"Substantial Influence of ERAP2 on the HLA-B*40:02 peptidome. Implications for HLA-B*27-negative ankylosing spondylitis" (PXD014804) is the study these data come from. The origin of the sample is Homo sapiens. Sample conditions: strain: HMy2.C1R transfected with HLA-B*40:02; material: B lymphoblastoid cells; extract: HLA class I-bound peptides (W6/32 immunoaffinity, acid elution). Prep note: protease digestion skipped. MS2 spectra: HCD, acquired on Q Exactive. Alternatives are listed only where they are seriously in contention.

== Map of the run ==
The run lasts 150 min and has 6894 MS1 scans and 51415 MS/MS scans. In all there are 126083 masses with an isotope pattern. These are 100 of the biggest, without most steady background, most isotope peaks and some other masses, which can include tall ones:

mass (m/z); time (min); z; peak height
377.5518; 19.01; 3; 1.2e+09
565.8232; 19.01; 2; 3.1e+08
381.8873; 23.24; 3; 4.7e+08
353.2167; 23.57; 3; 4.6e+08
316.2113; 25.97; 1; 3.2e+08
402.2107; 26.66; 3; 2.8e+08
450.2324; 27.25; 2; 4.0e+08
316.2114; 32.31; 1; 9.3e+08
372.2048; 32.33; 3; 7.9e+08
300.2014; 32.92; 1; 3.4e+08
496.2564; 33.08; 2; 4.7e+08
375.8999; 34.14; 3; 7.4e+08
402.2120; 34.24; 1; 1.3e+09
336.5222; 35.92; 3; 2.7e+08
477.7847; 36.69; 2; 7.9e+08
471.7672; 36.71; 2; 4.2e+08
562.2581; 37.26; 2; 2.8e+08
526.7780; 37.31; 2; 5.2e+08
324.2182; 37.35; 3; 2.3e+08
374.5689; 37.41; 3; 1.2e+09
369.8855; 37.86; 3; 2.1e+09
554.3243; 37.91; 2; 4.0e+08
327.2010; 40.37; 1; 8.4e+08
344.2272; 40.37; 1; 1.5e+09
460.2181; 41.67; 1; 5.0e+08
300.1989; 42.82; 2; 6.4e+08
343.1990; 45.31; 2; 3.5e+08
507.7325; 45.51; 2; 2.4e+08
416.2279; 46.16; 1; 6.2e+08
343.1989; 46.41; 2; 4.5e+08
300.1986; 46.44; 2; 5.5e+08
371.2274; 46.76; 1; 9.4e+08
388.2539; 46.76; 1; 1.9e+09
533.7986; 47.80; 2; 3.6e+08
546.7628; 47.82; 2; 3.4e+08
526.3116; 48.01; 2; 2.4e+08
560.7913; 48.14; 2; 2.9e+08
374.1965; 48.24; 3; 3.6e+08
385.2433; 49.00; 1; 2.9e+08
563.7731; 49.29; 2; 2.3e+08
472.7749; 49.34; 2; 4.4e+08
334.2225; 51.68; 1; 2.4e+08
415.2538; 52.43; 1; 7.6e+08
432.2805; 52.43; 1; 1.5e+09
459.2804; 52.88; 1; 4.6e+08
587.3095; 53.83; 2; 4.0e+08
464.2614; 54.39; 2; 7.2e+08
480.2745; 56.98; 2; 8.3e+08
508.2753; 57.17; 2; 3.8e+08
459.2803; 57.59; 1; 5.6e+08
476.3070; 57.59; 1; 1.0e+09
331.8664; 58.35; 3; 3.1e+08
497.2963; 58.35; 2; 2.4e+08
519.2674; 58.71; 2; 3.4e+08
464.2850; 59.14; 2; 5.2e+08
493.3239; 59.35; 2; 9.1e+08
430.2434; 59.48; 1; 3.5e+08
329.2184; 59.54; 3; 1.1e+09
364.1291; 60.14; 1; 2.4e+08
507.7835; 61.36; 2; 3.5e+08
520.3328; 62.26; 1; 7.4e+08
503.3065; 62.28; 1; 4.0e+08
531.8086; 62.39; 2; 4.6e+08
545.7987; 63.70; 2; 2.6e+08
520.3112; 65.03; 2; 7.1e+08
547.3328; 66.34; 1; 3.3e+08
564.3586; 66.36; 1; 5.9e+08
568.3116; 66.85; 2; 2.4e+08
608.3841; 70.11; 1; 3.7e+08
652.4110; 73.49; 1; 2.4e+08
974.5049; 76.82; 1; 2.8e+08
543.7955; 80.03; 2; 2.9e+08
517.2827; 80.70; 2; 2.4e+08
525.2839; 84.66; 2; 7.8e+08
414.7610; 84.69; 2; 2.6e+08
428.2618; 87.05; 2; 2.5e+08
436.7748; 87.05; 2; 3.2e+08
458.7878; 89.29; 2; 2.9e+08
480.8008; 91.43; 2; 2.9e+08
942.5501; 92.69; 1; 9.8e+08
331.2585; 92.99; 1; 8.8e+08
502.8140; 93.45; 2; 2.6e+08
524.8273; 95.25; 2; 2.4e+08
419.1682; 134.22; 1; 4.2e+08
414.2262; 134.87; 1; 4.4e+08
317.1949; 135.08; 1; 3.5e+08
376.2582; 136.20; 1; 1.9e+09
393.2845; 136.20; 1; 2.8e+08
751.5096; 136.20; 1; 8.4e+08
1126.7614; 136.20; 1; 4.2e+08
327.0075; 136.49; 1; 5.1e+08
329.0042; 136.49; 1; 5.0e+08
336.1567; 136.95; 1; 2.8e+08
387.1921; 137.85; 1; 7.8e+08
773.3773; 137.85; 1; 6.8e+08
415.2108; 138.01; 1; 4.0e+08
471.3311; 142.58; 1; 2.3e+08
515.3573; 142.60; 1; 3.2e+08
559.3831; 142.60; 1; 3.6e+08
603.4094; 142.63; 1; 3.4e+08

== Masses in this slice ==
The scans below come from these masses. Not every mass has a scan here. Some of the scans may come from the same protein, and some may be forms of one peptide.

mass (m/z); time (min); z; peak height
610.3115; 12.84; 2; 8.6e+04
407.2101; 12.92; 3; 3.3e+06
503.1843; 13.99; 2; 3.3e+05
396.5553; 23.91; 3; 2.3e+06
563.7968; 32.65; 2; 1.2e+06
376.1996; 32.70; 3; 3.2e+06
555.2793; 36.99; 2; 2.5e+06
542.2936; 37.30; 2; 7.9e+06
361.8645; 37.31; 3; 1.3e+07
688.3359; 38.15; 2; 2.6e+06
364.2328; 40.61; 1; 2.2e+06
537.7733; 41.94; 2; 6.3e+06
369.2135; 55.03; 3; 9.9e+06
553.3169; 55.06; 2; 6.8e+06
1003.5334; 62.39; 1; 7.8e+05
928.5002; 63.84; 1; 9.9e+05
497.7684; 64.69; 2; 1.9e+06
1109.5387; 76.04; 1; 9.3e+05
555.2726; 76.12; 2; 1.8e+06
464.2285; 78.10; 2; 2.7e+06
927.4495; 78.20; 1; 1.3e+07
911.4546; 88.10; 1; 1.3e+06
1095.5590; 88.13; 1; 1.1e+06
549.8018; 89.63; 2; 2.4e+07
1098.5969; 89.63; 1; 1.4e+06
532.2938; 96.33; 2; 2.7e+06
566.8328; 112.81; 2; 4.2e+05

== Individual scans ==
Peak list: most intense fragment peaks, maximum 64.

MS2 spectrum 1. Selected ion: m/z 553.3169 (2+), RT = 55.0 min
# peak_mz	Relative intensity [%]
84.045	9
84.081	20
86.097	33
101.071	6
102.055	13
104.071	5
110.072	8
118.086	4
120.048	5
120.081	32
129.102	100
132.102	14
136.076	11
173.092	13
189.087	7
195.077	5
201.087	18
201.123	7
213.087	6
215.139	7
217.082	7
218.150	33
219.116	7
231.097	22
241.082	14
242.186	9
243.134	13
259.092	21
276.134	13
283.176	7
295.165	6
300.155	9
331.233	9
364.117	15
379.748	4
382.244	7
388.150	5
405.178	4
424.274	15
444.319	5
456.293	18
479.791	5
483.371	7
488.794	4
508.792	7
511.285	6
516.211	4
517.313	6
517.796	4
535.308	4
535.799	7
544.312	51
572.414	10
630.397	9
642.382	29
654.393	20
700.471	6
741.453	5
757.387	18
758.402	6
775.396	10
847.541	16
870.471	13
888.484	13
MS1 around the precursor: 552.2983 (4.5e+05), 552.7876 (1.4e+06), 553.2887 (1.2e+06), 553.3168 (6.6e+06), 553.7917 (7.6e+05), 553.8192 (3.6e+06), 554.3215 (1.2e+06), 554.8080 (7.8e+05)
Top hit: EEFQKILKA - firm
Source protein: Protein MCM10 homolog (MCM10, Q7L590)
Explained peaks:
- 84.045: imm. E-H2O
- 84.081: imm. K-NH3
- 86.097: imm. L/I
- 101.071: imm. Q
- 102.055: a1
- 120.081: imm. F
- 201.123: y2-NH3
- 218.150: y2
- 231.097: a2
- 241.082: b2-H2O
- 242.186: int. KI
- 259.092: b2
- 276.134: int. FQ
- 331.233: y3
- 388.150: b3-H2O
- 405.178: int. EFQ
- 424.274: y7++
- 444.319: y4
- 479.791: y8-H2O++
- 488.794: y8++
- 508.792: b8++
- 516.211: b4-H2O
- 517.313: int. FQKI
- 544.312: p-H2O++
- 572.414: y5
- 700.471: y6
- 757.387: b6-H2O
- 775.396: b6
- 847.541: y7
- 870.471: b7-H2O
- 888.484: b7

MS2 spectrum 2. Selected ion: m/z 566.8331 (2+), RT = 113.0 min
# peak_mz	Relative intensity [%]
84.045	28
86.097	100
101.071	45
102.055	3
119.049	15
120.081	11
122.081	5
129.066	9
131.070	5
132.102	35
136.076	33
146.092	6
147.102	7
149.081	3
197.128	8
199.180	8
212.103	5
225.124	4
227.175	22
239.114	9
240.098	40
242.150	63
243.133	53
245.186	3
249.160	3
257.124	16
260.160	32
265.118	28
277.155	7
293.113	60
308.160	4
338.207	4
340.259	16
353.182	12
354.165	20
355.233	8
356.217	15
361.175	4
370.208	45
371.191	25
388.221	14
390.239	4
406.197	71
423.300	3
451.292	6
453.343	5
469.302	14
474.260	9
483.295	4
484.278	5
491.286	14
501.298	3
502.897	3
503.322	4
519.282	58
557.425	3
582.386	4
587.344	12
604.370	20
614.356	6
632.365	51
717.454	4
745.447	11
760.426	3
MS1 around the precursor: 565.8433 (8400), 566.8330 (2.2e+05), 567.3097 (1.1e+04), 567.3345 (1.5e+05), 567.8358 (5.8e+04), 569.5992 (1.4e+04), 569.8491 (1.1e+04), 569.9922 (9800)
Top hit: YELLLIQQL - firm
Source protein: Cyclin-H (CCNH, P51946)
Explained peaks:
- 84.045: imm. E-H2O
- 86.097: imm. L/I
- 101.071: imm. Q
- 102.055: imm. E
- 132.102: y1
- 136.076: imm. Y
- 199.180: int. LL-CO
- 227.175: int. LL
- 242.150: y2-H2O
- 243.133: y2-NH3
- 257.124: int. QQ
- 260.160: y2
- 265.118: a2
- 293.113: b2
- 338.207: int. ELL-H2O
- 340.259: int. LLL
- 355.233: int. LIQ
- 356.217: int. ELL
- 370.208: y3-H2O
- 371.191: y3-NH3
- 388.221: y3
- 406.197: b3
- 453.343: int. LLLI
- 469.302: int. ELLL
- 483.295: y4-H2O
- 484.278: y4-NH3
- 491.286: a4
- 501.298: y4
- 519.282: b4
- 604.370: a5
- 614.356: b5-H2O
- 632.365: b5
- 717.454: a6
- 745.447: b6

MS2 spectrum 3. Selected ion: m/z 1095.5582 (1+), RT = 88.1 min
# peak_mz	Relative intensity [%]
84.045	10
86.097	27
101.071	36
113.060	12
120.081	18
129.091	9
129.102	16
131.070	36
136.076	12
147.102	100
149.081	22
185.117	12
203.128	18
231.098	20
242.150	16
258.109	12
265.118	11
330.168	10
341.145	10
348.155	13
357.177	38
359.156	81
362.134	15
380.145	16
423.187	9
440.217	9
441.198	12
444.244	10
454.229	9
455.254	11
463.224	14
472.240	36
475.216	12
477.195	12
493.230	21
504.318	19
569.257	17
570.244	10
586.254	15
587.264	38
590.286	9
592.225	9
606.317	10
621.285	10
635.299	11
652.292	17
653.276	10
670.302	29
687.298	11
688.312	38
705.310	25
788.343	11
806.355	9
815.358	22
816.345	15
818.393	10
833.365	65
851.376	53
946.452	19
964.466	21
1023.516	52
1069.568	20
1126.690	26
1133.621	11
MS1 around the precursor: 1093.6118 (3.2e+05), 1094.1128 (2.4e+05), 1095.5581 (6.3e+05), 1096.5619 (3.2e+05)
Top hit: TEQLDTYIL - firm
Source protein: Kelch-like protein 22 (KLHL22, Q53GT1)
Explained peaks:
- 84.045: imm. E-H2O
- 86.097: imm. L/I
- 101.071: imm. Q
- 136.076: imm. Y
- 231.098: b2
- 330.168: int. LDT
- 357.177: int. QLD
- 359.156: b3
- 362.134: int. DTY-H2O
- 380.145: int. DTY
- 444.244: a4
- 454.229: b4-H2O
- 472.240: b4
- 493.230: int. LDTY
- 569.257: b5-H2O
- 570.244: b5-NH3
- 587.264: b5
- 606.317: y5-H2O
- 670.302: b6-H2O
- 688.312: b6
- 833.365: b7-H2O
- 851.376: b7
- 946.452: b8-H2O
- 964.466: b8

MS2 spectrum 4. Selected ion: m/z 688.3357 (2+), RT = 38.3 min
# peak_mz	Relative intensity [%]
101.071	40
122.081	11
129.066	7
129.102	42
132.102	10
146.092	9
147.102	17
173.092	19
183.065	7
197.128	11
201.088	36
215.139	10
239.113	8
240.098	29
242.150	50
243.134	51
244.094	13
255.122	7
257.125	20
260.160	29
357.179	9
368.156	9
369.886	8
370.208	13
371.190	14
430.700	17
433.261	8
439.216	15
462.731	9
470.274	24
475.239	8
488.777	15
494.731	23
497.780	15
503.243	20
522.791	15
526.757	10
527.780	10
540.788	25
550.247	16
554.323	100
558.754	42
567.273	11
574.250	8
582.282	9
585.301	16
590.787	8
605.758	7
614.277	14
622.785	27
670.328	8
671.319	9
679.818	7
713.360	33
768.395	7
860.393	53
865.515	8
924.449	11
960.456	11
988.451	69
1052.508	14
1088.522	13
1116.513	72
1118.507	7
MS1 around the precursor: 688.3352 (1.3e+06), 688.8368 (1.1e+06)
Top hit: AEIRDQM(ox)QQQL - firm
Source protein: Lamin-B1 (LMNB1, P20700)
Explained peaks:
- 101.071: imm. Q
- 132.102: y1
- 173.092: a2
- 201.088: b2
- 242.150: y2-H2O
- 243.134: y2-NH3
- 244.094: int. DQ
- 257.125: int. QQ
- 260.160: y2
- 357.179: b6++
- 370.208: y3-H2O
- 371.190: y3-NH3
- 430.700: b7++
- 470.274: b4
- 494.731: b8++
- 550.247: b9-NH3++
- 558.754: b9++
- 585.301: b5
- 614.277: b10-NH3++
- 622.785: b10++
- 679.818: p-NH3++
- 713.360: b6
- 860.393: b7
- 924.449: b8-CH4SO
- 960.456: a8
- 988.451: b8
- 1052.508: b9-CH4SO
- 1088.522: a9
- 1116.513: b9

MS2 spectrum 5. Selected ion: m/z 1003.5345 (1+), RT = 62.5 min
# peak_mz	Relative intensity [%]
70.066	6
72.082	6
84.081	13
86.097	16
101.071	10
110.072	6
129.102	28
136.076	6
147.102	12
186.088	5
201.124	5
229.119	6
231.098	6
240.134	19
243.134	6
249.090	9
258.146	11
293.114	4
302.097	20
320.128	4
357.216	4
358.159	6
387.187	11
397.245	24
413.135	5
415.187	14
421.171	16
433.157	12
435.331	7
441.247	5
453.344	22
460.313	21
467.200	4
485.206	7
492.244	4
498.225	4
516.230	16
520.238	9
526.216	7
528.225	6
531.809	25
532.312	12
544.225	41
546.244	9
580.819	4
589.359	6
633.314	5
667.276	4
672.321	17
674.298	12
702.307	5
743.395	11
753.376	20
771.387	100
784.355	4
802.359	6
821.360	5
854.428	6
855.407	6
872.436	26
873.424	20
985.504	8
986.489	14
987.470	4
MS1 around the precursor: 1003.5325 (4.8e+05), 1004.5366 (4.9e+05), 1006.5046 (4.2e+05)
Top hit: GEDLEKVTL - firm
Source protein: E3 ubiquitin-protein ligase Jade-2 (JADE2, Q9NQC1)
Explained peaks:
- 72.082: imm. V
- 84.081: imm. K-NH3
- 86.097: imm. L/I
- 201.124: int. VT
- 229.119: int. DL
- 240.134: int. EK-H2O
- 243.134: int. LE
- 258.146: int. EK
- 302.097: b3
- 357.216: int. EKV
- 358.159: int. EDL
- 387.187: a4
- 415.187: b4
- 460.313: y4
- 516.230: a5
- 526.216: b5-H2O
- 544.225: b5
- 589.359: y5
- 672.321: b6
- 743.395: a7
- 753.376: b7-H2O
- 771.387: b7
- 854.428: b8-H2O
- 855.407: b8-NH3
- 872.436: b8

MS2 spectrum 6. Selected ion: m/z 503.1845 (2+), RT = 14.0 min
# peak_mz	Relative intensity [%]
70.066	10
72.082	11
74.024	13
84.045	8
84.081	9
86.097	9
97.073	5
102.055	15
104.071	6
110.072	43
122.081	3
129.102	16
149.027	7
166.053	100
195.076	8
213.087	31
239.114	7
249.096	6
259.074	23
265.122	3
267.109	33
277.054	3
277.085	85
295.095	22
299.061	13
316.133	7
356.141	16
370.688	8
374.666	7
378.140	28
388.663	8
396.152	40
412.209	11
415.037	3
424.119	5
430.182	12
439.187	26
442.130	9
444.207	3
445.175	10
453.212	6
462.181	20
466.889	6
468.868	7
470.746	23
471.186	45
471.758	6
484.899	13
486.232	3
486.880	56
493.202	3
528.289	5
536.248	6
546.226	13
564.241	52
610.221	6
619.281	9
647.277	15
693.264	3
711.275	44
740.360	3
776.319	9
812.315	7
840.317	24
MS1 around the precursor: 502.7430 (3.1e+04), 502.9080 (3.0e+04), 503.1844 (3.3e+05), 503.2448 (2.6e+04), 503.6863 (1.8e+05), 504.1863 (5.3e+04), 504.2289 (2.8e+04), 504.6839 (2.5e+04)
Top hit: unidentified

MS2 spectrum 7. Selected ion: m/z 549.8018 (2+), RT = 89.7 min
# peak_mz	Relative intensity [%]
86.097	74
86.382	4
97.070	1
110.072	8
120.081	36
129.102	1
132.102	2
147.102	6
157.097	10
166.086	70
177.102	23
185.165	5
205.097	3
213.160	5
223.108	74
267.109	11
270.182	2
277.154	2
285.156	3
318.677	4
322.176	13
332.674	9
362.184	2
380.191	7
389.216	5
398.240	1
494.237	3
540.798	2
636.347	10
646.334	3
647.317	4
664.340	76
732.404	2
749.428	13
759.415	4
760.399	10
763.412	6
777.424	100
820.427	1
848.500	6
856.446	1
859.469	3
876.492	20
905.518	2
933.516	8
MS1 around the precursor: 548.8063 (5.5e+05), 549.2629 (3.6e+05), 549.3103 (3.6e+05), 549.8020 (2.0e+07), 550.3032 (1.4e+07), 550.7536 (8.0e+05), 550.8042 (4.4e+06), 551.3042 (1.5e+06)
Top hit: HEINGLLVGF - firm
Source protein: Endonuclease III-like protein 1 (NTHL1, P78549)
Explained peaks:
- 86.097: imm. L/I
- 110.072: imm. H
- 120.081: imm. F
- 129.102: int. VG-CO
- 157.097: int. VG
- 166.086: y1
- 185.165: int. LV-CO
- 205.097: y2-H2O
- 213.160: int. LV
- 223.108: y2
- 267.109: b2
- 270.182: int. LVG
- 285.156: int. ING
- 322.176: y3
- 332.674: b6++
- 362.184: b3-H2O
- 380.191: b3
- 389.216: b7++
- 398.240: int. INGL
- 494.237: b4
- 540.798: p-H2O++
- 636.347: a6
- 646.334: b6-H2O
- 647.317: b6-NH3
- 664.340: b6
- 749.428: a7
- 759.415: b7-H2O
- 760.399: b7-NH3
- 777.424: b7
- 848.500: a8
- 859.469: b8-NH3
- 876.492: b8
- 905.518: a9
- 933.516: b9

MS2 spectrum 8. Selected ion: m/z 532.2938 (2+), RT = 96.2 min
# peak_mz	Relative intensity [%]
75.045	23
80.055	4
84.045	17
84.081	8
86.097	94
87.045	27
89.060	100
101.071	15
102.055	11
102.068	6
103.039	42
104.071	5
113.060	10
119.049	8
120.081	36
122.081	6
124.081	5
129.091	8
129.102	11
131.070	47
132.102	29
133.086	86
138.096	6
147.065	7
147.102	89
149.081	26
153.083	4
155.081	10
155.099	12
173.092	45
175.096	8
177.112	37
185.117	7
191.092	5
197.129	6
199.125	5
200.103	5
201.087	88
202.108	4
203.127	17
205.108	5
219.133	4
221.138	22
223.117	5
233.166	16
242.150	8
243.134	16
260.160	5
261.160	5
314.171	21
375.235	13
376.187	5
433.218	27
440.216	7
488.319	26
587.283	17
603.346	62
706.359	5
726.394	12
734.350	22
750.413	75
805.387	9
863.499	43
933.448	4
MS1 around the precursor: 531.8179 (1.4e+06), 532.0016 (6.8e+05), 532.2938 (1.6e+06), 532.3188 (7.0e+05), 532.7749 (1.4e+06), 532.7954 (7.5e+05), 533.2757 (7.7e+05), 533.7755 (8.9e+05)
Top hit: AELFDLSRL - firm
Source protein: Kelch-like protein 22 (KLHL22, Q53GT1)
Explained peaks:
- 84.045: imm. E-H2O
- 86.097: imm. L/I
- 102.055: imm. E
- 120.081: imm. F
- 132.102: y1
- 173.092: a2
- 201.087: b2
- 314.171: b3
- 375.235: y3
- 376.187: int. LFD
- 488.319: y4
- 603.346: y5
- 750.413: y6
- 863.499: y7

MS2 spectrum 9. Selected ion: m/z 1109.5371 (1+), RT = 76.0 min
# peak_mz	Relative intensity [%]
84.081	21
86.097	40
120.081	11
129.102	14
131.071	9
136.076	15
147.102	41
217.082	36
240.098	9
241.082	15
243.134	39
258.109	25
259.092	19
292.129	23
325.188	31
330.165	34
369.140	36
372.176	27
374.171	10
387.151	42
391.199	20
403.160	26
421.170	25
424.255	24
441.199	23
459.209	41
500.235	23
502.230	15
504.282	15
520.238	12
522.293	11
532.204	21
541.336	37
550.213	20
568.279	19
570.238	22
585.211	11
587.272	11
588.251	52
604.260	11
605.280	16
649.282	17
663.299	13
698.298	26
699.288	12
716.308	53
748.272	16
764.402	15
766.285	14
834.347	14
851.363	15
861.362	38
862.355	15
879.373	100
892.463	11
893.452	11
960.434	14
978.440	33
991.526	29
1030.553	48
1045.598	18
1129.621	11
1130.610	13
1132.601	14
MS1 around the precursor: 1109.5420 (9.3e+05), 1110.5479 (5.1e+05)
Top hit: SEIEEQYVL - firm
Source protein: Zinc finger protein 518A (ZNF518A, Q6AHZ1)
Explained peaks:
- 86.097: imm. L/I
- 136.076: imm. Y
- 217.082: b2
- 330.165: b3
- 369.140: int. EEQ-H2O
- 372.176: int. EIE
- 387.151: int. EEQ
- 391.199: int. QYV
- 403.160: int. EQY-H2O
- 421.170: int. EQY
- 441.199: b4-H2O
- 459.209: b4
- 500.235: int. IEEQ
- 504.282: y4-H2O
- 520.238: int. EQYV
- 522.293: y4
- 550.213: int. EEQY
- 570.238: b5-H2O
- 588.251: b5
- 698.298: b6-H2O
- 699.288: b6-NH3
- 716.308: b6
- 861.362: b7-H2O
- 862.355: b7-NH3
- 879.373: b7
- 960.434: b8-H2O
- 978.440: b8

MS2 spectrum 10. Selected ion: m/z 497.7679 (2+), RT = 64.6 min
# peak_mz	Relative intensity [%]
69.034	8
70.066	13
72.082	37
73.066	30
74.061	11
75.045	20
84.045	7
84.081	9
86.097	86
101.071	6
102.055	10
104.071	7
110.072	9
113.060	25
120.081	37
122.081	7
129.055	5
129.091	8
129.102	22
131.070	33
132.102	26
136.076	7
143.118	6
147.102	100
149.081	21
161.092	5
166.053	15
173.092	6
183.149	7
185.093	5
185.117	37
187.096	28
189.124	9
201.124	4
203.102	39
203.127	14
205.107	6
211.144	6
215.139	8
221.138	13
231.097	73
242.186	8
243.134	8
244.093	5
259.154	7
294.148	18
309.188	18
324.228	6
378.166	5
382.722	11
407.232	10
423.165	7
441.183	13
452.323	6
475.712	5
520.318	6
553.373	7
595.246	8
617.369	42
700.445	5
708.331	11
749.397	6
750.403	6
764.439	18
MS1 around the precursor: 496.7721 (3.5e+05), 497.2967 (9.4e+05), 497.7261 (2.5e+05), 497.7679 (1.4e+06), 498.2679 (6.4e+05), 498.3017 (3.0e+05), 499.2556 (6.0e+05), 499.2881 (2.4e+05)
Top hit: TEFPIIKM(ox) - firm
Source protein: Thioredoxin domain-containing protein 16 (TXNDC16, Q9P2K2)
Explained peaks:
- 70.066: imm. P
- 74.061: a1
- 84.045: imm. E-H2O
- 84.081: imm. K-NH3
- 86.097: imm. L/I
- 102.055: imm. E
- 120.081: imm. F
- 166.053: y1
- 203.102: a2
- 231.097: b2
- 294.148: y2
- 309.188: y5++
- 324.228: int. PII
- 378.166: b3
- 382.722: y6++
- 407.232: y3
- 452.323: int. PIIK
- 520.318: y4
- 553.373: y5-CH4SO
- 617.369: y5
- 764.439: y6

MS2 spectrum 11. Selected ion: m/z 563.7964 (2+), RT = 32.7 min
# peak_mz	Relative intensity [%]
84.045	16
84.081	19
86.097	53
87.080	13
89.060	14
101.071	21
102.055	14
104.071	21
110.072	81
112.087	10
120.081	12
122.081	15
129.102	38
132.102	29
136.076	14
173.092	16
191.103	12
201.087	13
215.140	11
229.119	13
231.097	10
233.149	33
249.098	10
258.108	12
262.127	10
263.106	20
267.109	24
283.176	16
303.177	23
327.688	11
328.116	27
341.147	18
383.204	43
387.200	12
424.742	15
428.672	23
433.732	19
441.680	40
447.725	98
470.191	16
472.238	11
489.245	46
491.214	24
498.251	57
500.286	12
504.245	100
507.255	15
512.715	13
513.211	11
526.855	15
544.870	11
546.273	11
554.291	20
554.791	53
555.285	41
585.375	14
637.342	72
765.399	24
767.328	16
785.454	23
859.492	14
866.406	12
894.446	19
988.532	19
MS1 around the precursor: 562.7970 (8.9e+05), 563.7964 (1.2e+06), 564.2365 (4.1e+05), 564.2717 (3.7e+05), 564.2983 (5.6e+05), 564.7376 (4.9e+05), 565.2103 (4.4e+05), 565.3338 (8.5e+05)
Top hit: TERIHQETL - firm
Source protein: Basal body-orientation factor 1 (BBOF1, Q8ND07)
Explained peaks:
- 84.045: imm. E-H2O
- 86.097: imm. L/I
- 101.071: imm. Q
- 102.055: imm. E
- 110.072: imm. H
- 112.087: imm. R-NH3
- 132.102: y1
- 215.140: y2-H2O
- 231.097: b2
- 233.149: y2
- 258.108: int. QE
- 383.204: b6++
- 387.200: b3
- 447.725: b7++
- 472.238: y4-H2O
- 489.245: b8-H2O++
- 498.251: b8++
- 500.286: b4
- 554.791: p-H2O++
- 555.285: p-NH3++
- 637.342: b5
- 765.399: b6
- 894.446: b7

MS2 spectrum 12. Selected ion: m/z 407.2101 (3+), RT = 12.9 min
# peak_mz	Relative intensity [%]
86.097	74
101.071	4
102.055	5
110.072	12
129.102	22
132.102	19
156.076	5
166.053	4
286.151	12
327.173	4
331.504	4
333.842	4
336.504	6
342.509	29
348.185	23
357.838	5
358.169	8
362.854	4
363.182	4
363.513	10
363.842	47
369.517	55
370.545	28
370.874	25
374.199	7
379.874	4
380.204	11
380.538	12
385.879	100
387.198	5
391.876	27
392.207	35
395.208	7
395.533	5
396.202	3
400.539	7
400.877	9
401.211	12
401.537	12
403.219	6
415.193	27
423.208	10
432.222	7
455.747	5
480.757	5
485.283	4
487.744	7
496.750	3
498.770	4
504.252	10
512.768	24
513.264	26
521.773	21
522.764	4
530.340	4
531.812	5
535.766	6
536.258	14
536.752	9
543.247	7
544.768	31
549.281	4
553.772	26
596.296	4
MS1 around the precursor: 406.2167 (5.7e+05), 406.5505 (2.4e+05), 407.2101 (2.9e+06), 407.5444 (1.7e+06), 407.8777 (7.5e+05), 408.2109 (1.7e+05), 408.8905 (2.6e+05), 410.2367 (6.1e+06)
Top hit: REEQKRM(ox)NL - firm
Source protein: Serine protease FAM111B (FAM111B, Q6SJ93)
Explained peaks:
- 86.097: imm. L/I
- 101.071: imm. Q
- 102.055: imm. E
- 132.102: y1
- 286.151: b2
- 327.173: b5-H2O++
- 385.879: p-CH4SO+++
- 387.198: a3
- 401.211: p-H2O+++
- 401.537: p-NH3+++
- 403.219: y6++
- 415.193: b3
- 485.283: y4-CH4SO
- 487.744: b7++
- 535.766: b8-H2O++
- 536.258: b8-NH3++
- 543.247: b4
- 544.768: b8++
- 549.281: y4

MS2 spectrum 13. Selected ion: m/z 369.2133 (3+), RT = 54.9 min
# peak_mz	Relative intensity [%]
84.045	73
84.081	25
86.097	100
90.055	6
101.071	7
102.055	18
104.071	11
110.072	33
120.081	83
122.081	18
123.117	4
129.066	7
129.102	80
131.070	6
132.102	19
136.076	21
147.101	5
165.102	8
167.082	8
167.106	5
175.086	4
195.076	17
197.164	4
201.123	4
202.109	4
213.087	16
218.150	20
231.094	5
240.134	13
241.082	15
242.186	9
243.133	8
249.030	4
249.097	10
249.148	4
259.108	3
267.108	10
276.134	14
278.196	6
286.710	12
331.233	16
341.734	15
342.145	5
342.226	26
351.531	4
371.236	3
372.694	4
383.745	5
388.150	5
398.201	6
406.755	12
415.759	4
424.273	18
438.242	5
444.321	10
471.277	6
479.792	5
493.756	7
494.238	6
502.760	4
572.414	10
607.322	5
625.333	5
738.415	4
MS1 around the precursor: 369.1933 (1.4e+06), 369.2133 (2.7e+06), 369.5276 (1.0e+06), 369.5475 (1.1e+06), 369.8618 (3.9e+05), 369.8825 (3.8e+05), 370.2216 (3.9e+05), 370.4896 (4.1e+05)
The same neutral mass as scan 1, at another charge and at about the same time. The peaks in common include that scan's y2, y3, y4, y5 and y7++.
Top hit: EEFQKILKA - firm
Source protein: Protein MCM10 homolog (MCM10, Q7L590)
Explained peaks:
- 84.045: imm. E-H2O
- 84.081: imm. K-NH3
- 86.097: imm. L/I
- 90.055: y1
- 101.071: imm. Q
- 102.055: a1
- 120.081: imm. F
- 201.123: y2-NH3
- 218.150: y2
- 241.082: b2-H2O
- 278.196: y5-NH3++
- 286.710: y5++
- 331.233: y3
- 342.226: y6-NH3++
- 388.150: b3-H2O
- 415.759: y7-NH3++
- 424.273: y7++
- 444.321: y4
- 479.792: y8-H2O++
- 572.414: y5

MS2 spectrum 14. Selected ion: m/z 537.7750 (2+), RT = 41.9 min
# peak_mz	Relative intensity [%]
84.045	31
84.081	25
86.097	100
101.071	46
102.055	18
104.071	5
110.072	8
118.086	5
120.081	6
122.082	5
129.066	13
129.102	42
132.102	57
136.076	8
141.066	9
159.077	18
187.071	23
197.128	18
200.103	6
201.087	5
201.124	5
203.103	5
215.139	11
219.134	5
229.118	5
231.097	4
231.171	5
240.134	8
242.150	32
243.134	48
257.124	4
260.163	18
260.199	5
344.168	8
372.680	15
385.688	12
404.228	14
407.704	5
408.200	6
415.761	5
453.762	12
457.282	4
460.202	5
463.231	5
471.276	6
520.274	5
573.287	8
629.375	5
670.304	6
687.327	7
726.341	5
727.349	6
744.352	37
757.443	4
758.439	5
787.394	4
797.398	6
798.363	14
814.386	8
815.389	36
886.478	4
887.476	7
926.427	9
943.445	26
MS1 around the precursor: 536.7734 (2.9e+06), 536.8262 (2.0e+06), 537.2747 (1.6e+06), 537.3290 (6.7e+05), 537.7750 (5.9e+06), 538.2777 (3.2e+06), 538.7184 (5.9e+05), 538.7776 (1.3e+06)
Top hit: KESDLNGAQI - firm
Source protein: Lamin-B1 (LMNB1, P20700)
Explained peaks:
- 84.045: imm. E-H2O
- 84.081: imm. K-NH3
- 86.097: imm. L/I
- 101.071: imm. Q
- 102.055: imm. E
- 129.066: int. GA
- 132.102: y1
- 200.103: int. AQ
- 201.124: int. DL-CO
- 229.118: int. DL
- 240.134: b2-H2O
- 242.150: y2-H2O
- 243.134: y2-NH3
- 257.124: int. GAQ
- 260.163: y2
- 344.168: b6++
- 372.680: b7++
- 408.200: b8++
- 460.202: b4
- 573.287: b5
- 670.304: b6-NH3
- 687.327: b6
- 726.341: b7-H2O
- 744.352: b7
- 787.394: a8
- 798.363: b8-NH3
- 815.389: b8
- 926.427: b9-NH3
- 943.445: b9

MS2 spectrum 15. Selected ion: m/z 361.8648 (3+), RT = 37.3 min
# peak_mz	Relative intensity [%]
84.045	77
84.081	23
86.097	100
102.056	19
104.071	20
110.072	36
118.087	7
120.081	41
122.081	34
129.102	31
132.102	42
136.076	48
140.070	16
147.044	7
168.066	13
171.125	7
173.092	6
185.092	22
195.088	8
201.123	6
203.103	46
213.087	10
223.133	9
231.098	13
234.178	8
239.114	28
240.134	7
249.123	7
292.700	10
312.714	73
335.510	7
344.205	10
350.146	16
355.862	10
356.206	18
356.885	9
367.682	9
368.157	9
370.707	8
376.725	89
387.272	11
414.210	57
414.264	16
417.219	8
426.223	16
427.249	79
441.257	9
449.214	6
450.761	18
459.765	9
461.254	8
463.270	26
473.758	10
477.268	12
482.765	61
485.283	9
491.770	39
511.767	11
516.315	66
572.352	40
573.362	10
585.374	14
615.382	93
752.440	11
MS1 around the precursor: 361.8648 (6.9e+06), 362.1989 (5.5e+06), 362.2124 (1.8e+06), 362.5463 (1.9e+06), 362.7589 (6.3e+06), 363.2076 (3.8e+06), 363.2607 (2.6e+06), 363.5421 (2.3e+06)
Top hit: TETHVERVL - firm
Source protein: Tyrosine-protein phosphatase non-receptor type 23 (PTPN23, Q9H3S7)
Explained peaks:
- 84.045: imm. E-H2O
- 86.097: imm. L/I
- 102.056: imm. E
- 110.072: imm. H
- 132.102: y1
- 203.103: a2
- 213.087: b2-H2O
- 231.098: b2
- 239.114: int. TH
- 350.146: int. ETH-H2O
- 355.862: p-H2O+++
- 368.157: int. ETH
- 376.725: y6++
- 387.272: y3
- 427.249: y7++
- 482.765: y8-H2O++
- 491.770: y8++
- 516.315: y4
- 615.382: y5
- 752.440: y6

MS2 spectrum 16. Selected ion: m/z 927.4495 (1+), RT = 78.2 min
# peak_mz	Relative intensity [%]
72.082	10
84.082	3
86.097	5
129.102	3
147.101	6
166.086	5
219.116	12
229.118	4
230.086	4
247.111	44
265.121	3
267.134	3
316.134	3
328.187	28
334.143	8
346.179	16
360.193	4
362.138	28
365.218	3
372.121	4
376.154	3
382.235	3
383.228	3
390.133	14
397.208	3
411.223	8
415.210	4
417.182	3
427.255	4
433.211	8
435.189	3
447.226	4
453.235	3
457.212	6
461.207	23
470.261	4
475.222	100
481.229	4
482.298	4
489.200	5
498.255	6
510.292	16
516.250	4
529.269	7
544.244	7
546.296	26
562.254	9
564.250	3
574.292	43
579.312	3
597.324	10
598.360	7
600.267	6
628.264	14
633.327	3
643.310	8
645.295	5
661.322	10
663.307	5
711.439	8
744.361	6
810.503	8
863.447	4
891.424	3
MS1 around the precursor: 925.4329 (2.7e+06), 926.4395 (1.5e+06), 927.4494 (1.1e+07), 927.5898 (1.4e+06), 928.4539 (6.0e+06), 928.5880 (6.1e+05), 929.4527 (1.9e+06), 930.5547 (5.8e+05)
Top hit: LDVM(ox)VSTF - firm
Source protein: Protein S100-A4 (S100A4, P26447)
Explained peaks:
- 72.082: imm. V
- 86.097: imm. L/I
- 166.086: y1
- 229.118: b2
- 267.134: y2
- 316.134: int. M(ox)VS-H2O
- 328.187: b3
- 334.143: int. M(ox)VS
- 346.179: int. VM(ox)V
- 362.138: int. DVM(ox)
- 411.223: b4-CH4SO
- 433.211: int. VM(ox)VS
- 435.189: int. M(ox)VST
- 447.226: a4
- 453.235: y4
- 457.212: b4-H2O
- 461.207: int. DVM(ox)V
- 475.222: b4
- 510.292: b5-CH4SO
- 546.296: a5
- 574.292: b5
- 597.324: b6-CH4SO
- 600.267: y5
- 633.327: a6
- 643.310: b6-H2O
- 661.322: b6
- 744.361: b7-H2O
- 863.447: p-CH4SO

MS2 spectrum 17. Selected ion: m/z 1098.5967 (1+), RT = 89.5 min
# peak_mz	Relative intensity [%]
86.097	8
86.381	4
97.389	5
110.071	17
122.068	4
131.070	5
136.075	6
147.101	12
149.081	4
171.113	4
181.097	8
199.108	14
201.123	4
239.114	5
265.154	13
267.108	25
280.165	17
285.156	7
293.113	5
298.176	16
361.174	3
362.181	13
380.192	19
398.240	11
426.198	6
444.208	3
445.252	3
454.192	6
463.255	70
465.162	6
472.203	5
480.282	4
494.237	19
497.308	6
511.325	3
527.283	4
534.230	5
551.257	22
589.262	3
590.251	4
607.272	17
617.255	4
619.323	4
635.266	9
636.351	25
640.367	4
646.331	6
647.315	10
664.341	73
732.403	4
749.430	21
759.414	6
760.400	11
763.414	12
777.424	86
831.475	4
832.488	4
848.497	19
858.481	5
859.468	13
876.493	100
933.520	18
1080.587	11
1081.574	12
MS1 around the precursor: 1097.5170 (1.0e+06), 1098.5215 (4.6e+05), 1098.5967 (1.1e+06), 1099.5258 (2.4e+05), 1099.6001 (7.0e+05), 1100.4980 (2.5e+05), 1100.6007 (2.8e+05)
Same neutral mass as scan 7, at another charge and at about the same time. The peaks in common include that scan's b2, b3, b4, b6, b7, b8 and b9.
Top hit: HEINGLLVGF - firm
Source protein: Endonuclease III-like protein 1 (NTHL1, P78549)
Explained peaks:
- 86.097: imm. L/I
- 110.071: imm. H
- 171.113: int. GL
- 239.114: a2
- 267.108: b2
- 285.156: int. ING
- 380.192: b3
- 398.240: int. INGL
- 494.237: b4
- 534.230: b5-NH3
- 551.257: b5
- 646.331: b6-H2O
- 647.315: b6-NH3
- 664.341: b6
- 749.430: a7
- 759.414: b7-H2O
- 760.400: b7-NH3
- 777.424: b7
- 832.488: y8
- 848.497: a8
- 858.481: b8-H2O
- 859.468: b8-NH3
- 876.493: b8
- 933.520: b9
- 1080.587: p-H2O
- 1081.574: p-NH3

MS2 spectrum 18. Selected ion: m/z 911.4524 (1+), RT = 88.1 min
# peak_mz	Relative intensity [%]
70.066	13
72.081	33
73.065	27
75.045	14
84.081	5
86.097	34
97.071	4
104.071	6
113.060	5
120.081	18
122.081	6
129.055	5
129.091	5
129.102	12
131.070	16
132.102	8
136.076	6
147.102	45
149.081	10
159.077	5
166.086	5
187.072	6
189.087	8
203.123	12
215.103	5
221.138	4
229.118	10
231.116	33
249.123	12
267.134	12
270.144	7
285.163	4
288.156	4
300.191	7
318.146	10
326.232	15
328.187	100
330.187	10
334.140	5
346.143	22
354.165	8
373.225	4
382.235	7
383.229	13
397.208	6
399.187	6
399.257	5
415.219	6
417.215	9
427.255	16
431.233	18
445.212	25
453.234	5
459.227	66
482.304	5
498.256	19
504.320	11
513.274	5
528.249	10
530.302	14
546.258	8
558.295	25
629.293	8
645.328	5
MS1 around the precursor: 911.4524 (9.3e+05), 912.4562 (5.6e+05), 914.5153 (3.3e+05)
Relative to scan 16, this peptide measures about 16.00 Da lighter. The peaks in common include that scan's b2, b3, y1, y2 and y4. Shifted by that mass: scan 16's b4 to 459.227, b5 to 558.295, b6 to 645.328.
Top hit: LDVMVSTF - firm
Source protein: Protein S100-A4 (S100A4, P26447)
Explained peaks:
- 72.081: imm. V
- 86.097: imm. L/I
- 120.081: imm. F
- 166.086: y1
- 229.118: b2
- 249.123: y2-H2O
- 267.134: y2
- 270.144: int. VST-H2O
- 288.156: int. VST
- 300.191: a3
- 318.146: int. MVS
- 328.187: b3
- 346.143: int. DVM
- 354.165: y3
- 417.215: int. VMVS
- 431.233: a4
- 445.212: int. DVMV
- 453.234: y4
- 459.227: b4
- 530.302: a5
- 558.295: b5
- 645.328: b6

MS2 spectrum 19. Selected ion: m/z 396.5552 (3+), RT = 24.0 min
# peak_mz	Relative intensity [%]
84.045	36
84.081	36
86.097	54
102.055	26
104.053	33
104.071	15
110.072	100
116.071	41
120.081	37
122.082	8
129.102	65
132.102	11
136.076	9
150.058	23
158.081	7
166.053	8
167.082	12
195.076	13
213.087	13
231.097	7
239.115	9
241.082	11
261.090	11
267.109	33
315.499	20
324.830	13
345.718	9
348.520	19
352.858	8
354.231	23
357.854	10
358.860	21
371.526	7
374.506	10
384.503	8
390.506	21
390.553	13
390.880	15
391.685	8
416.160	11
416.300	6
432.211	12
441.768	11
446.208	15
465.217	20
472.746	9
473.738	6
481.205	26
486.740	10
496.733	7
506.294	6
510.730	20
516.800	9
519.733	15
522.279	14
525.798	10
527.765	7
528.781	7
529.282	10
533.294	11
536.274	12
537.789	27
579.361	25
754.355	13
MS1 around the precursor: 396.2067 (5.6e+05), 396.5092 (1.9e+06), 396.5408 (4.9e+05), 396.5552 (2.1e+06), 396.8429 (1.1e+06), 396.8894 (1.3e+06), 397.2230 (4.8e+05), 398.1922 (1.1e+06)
Top hit: HEVDKYRKL - firm
Source protein: Zinc finger protein 518A (ZNF518A, Q6AHZ1)
Explained peaks:
- 84.045: imm. E-H2O
- 84.081: imm. K-NH3
- 86.097: imm. L/I
- 102.055: imm. E
- 110.072: imm. H
- 132.102: y1
- 136.076: imm. Y
- 239.115: a2
- 267.109: b2
- 345.718: y5-NH3++
- 354.231: y5++
- 390.553: p-H2O+++
- 390.880: p-NH3+++
- 416.300: y3
- 481.205: b4
- 516.800: y8-H2O++
- 525.798: y8++
- 528.781: b8++
- 579.361: y4
- 754.355: b6-H2O

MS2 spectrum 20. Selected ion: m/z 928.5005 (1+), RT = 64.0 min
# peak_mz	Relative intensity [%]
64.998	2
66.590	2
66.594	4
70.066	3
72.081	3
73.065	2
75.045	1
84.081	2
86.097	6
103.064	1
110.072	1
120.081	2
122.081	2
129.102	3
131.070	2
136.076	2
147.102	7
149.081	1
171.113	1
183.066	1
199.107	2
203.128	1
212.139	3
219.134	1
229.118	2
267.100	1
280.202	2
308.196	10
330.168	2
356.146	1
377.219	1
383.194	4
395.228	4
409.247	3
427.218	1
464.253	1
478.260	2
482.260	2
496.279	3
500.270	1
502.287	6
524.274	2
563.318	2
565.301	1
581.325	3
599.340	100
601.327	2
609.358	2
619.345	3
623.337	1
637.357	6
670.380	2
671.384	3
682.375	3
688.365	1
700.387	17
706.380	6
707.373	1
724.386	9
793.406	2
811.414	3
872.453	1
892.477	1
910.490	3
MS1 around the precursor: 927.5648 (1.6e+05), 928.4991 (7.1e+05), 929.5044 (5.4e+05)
Top hit: VETPPLSSV - firm
Source protein: GTPase-activating protein and VPS9 domain-containing protein 1 (GAPVD1, Q14C86)
Explained peaks:
- 70.066: imm. P
- 72.081: imm. V
- 86.097: imm. L/I
- 171.113: int. TP-CO
- 199.107: int. TP
- 229.118: b2
- 308.196: int. PPL
- 330.168: b3
- 395.228: int. PPLS
- 409.247: int. TPPL
- 427.218: b4
- 482.260: int. PPLSS
- 496.279: a5
- 502.287: y5
- 524.274: b5
- 581.325: y6-H2O
- 599.340: y6
- 609.358: a6
- 619.345: b6-H2O
- 637.357: b6
- 682.375: y7-H2O
- 700.387: y7
- 706.380: b7-H2O
- 724.386: b7
- 793.406: b8-H2O
- 811.414: b8
- 910.490: p-H2O

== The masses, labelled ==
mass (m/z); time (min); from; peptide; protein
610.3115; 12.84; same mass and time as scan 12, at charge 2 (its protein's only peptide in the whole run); REEQKRM(ox)NL; FAM111B (rests on one peptide)
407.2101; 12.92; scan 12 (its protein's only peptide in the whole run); REEQKRM(ox)NL; FAM111B (rests on one peptide)
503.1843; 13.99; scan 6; no label; -
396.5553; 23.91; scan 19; HEVDKYRKL; ZNF518A
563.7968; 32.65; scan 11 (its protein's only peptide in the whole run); TERIHQETL; BBOF1 (rests on one peptide)
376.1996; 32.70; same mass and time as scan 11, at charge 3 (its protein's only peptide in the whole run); TERIHQETL; BBOF1 (rests on one peptide)
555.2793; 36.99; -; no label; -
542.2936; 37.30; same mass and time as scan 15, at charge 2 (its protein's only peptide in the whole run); TETHVERVL; PTPN23 (rests on one peptide)
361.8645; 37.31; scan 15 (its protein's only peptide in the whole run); TETHVERVL; PTPN23 (rests on one peptide)
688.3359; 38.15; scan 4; AEIRDQM(ox)QQQL; LMNB1
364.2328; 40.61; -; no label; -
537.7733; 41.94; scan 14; KESDLNGAQI; LMNB1
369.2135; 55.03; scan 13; EEFQKILKA; MCM10
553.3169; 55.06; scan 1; EEFQKILKA; MCM10
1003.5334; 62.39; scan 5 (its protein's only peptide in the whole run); GEDLEKVTL; JADE2 (rests on one peptide)
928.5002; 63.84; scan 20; VETPPLSSV; GAPVD1
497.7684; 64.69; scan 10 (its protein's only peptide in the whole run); TEFPIIKM(ox); TXNDC16 (rests on one peptide)
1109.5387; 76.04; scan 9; SEIEEQYVL; ZNF518A
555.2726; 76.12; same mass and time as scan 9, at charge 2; SEIEEQYVL; ZNF518A
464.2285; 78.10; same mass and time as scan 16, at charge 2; LDVM(ox)VSTF; S100A4
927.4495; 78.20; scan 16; LDVM(ox)VSTF; S100A4
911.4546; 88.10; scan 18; LDVMVSTF; S100A4
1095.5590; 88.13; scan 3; TEQLDTYIL; KLHL22
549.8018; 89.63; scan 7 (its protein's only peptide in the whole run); HEINGLLVGF; NTHL1 (rests on one peptide)
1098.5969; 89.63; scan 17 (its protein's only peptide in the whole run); HEINGLLVGF; NTHL1 (rests on one peptide)
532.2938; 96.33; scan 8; AELFDLSRL; KLHL22
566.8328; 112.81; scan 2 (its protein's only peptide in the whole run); YELLLIQQL; CCNH (rests on one peptide)

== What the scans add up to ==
- Scans 3 and 8: 2 peptides of Kelch-like protein 22 (KLHL22, Q53GT1). These scans cover residues 159-176 of its 634 residues.
- Scans 4 and 14: 2 peptides of Lamin-B1 (LMNB1, P20700). These scans cover residues 124-133 and 347-357 of its 586 residues.
- Scans 9 and 19: 2 peptides of Zinc finger protein 518A (ZNF518A, Q6AHZ1). These scans cover residues 65-73 and 714-722 of its 1483 residues.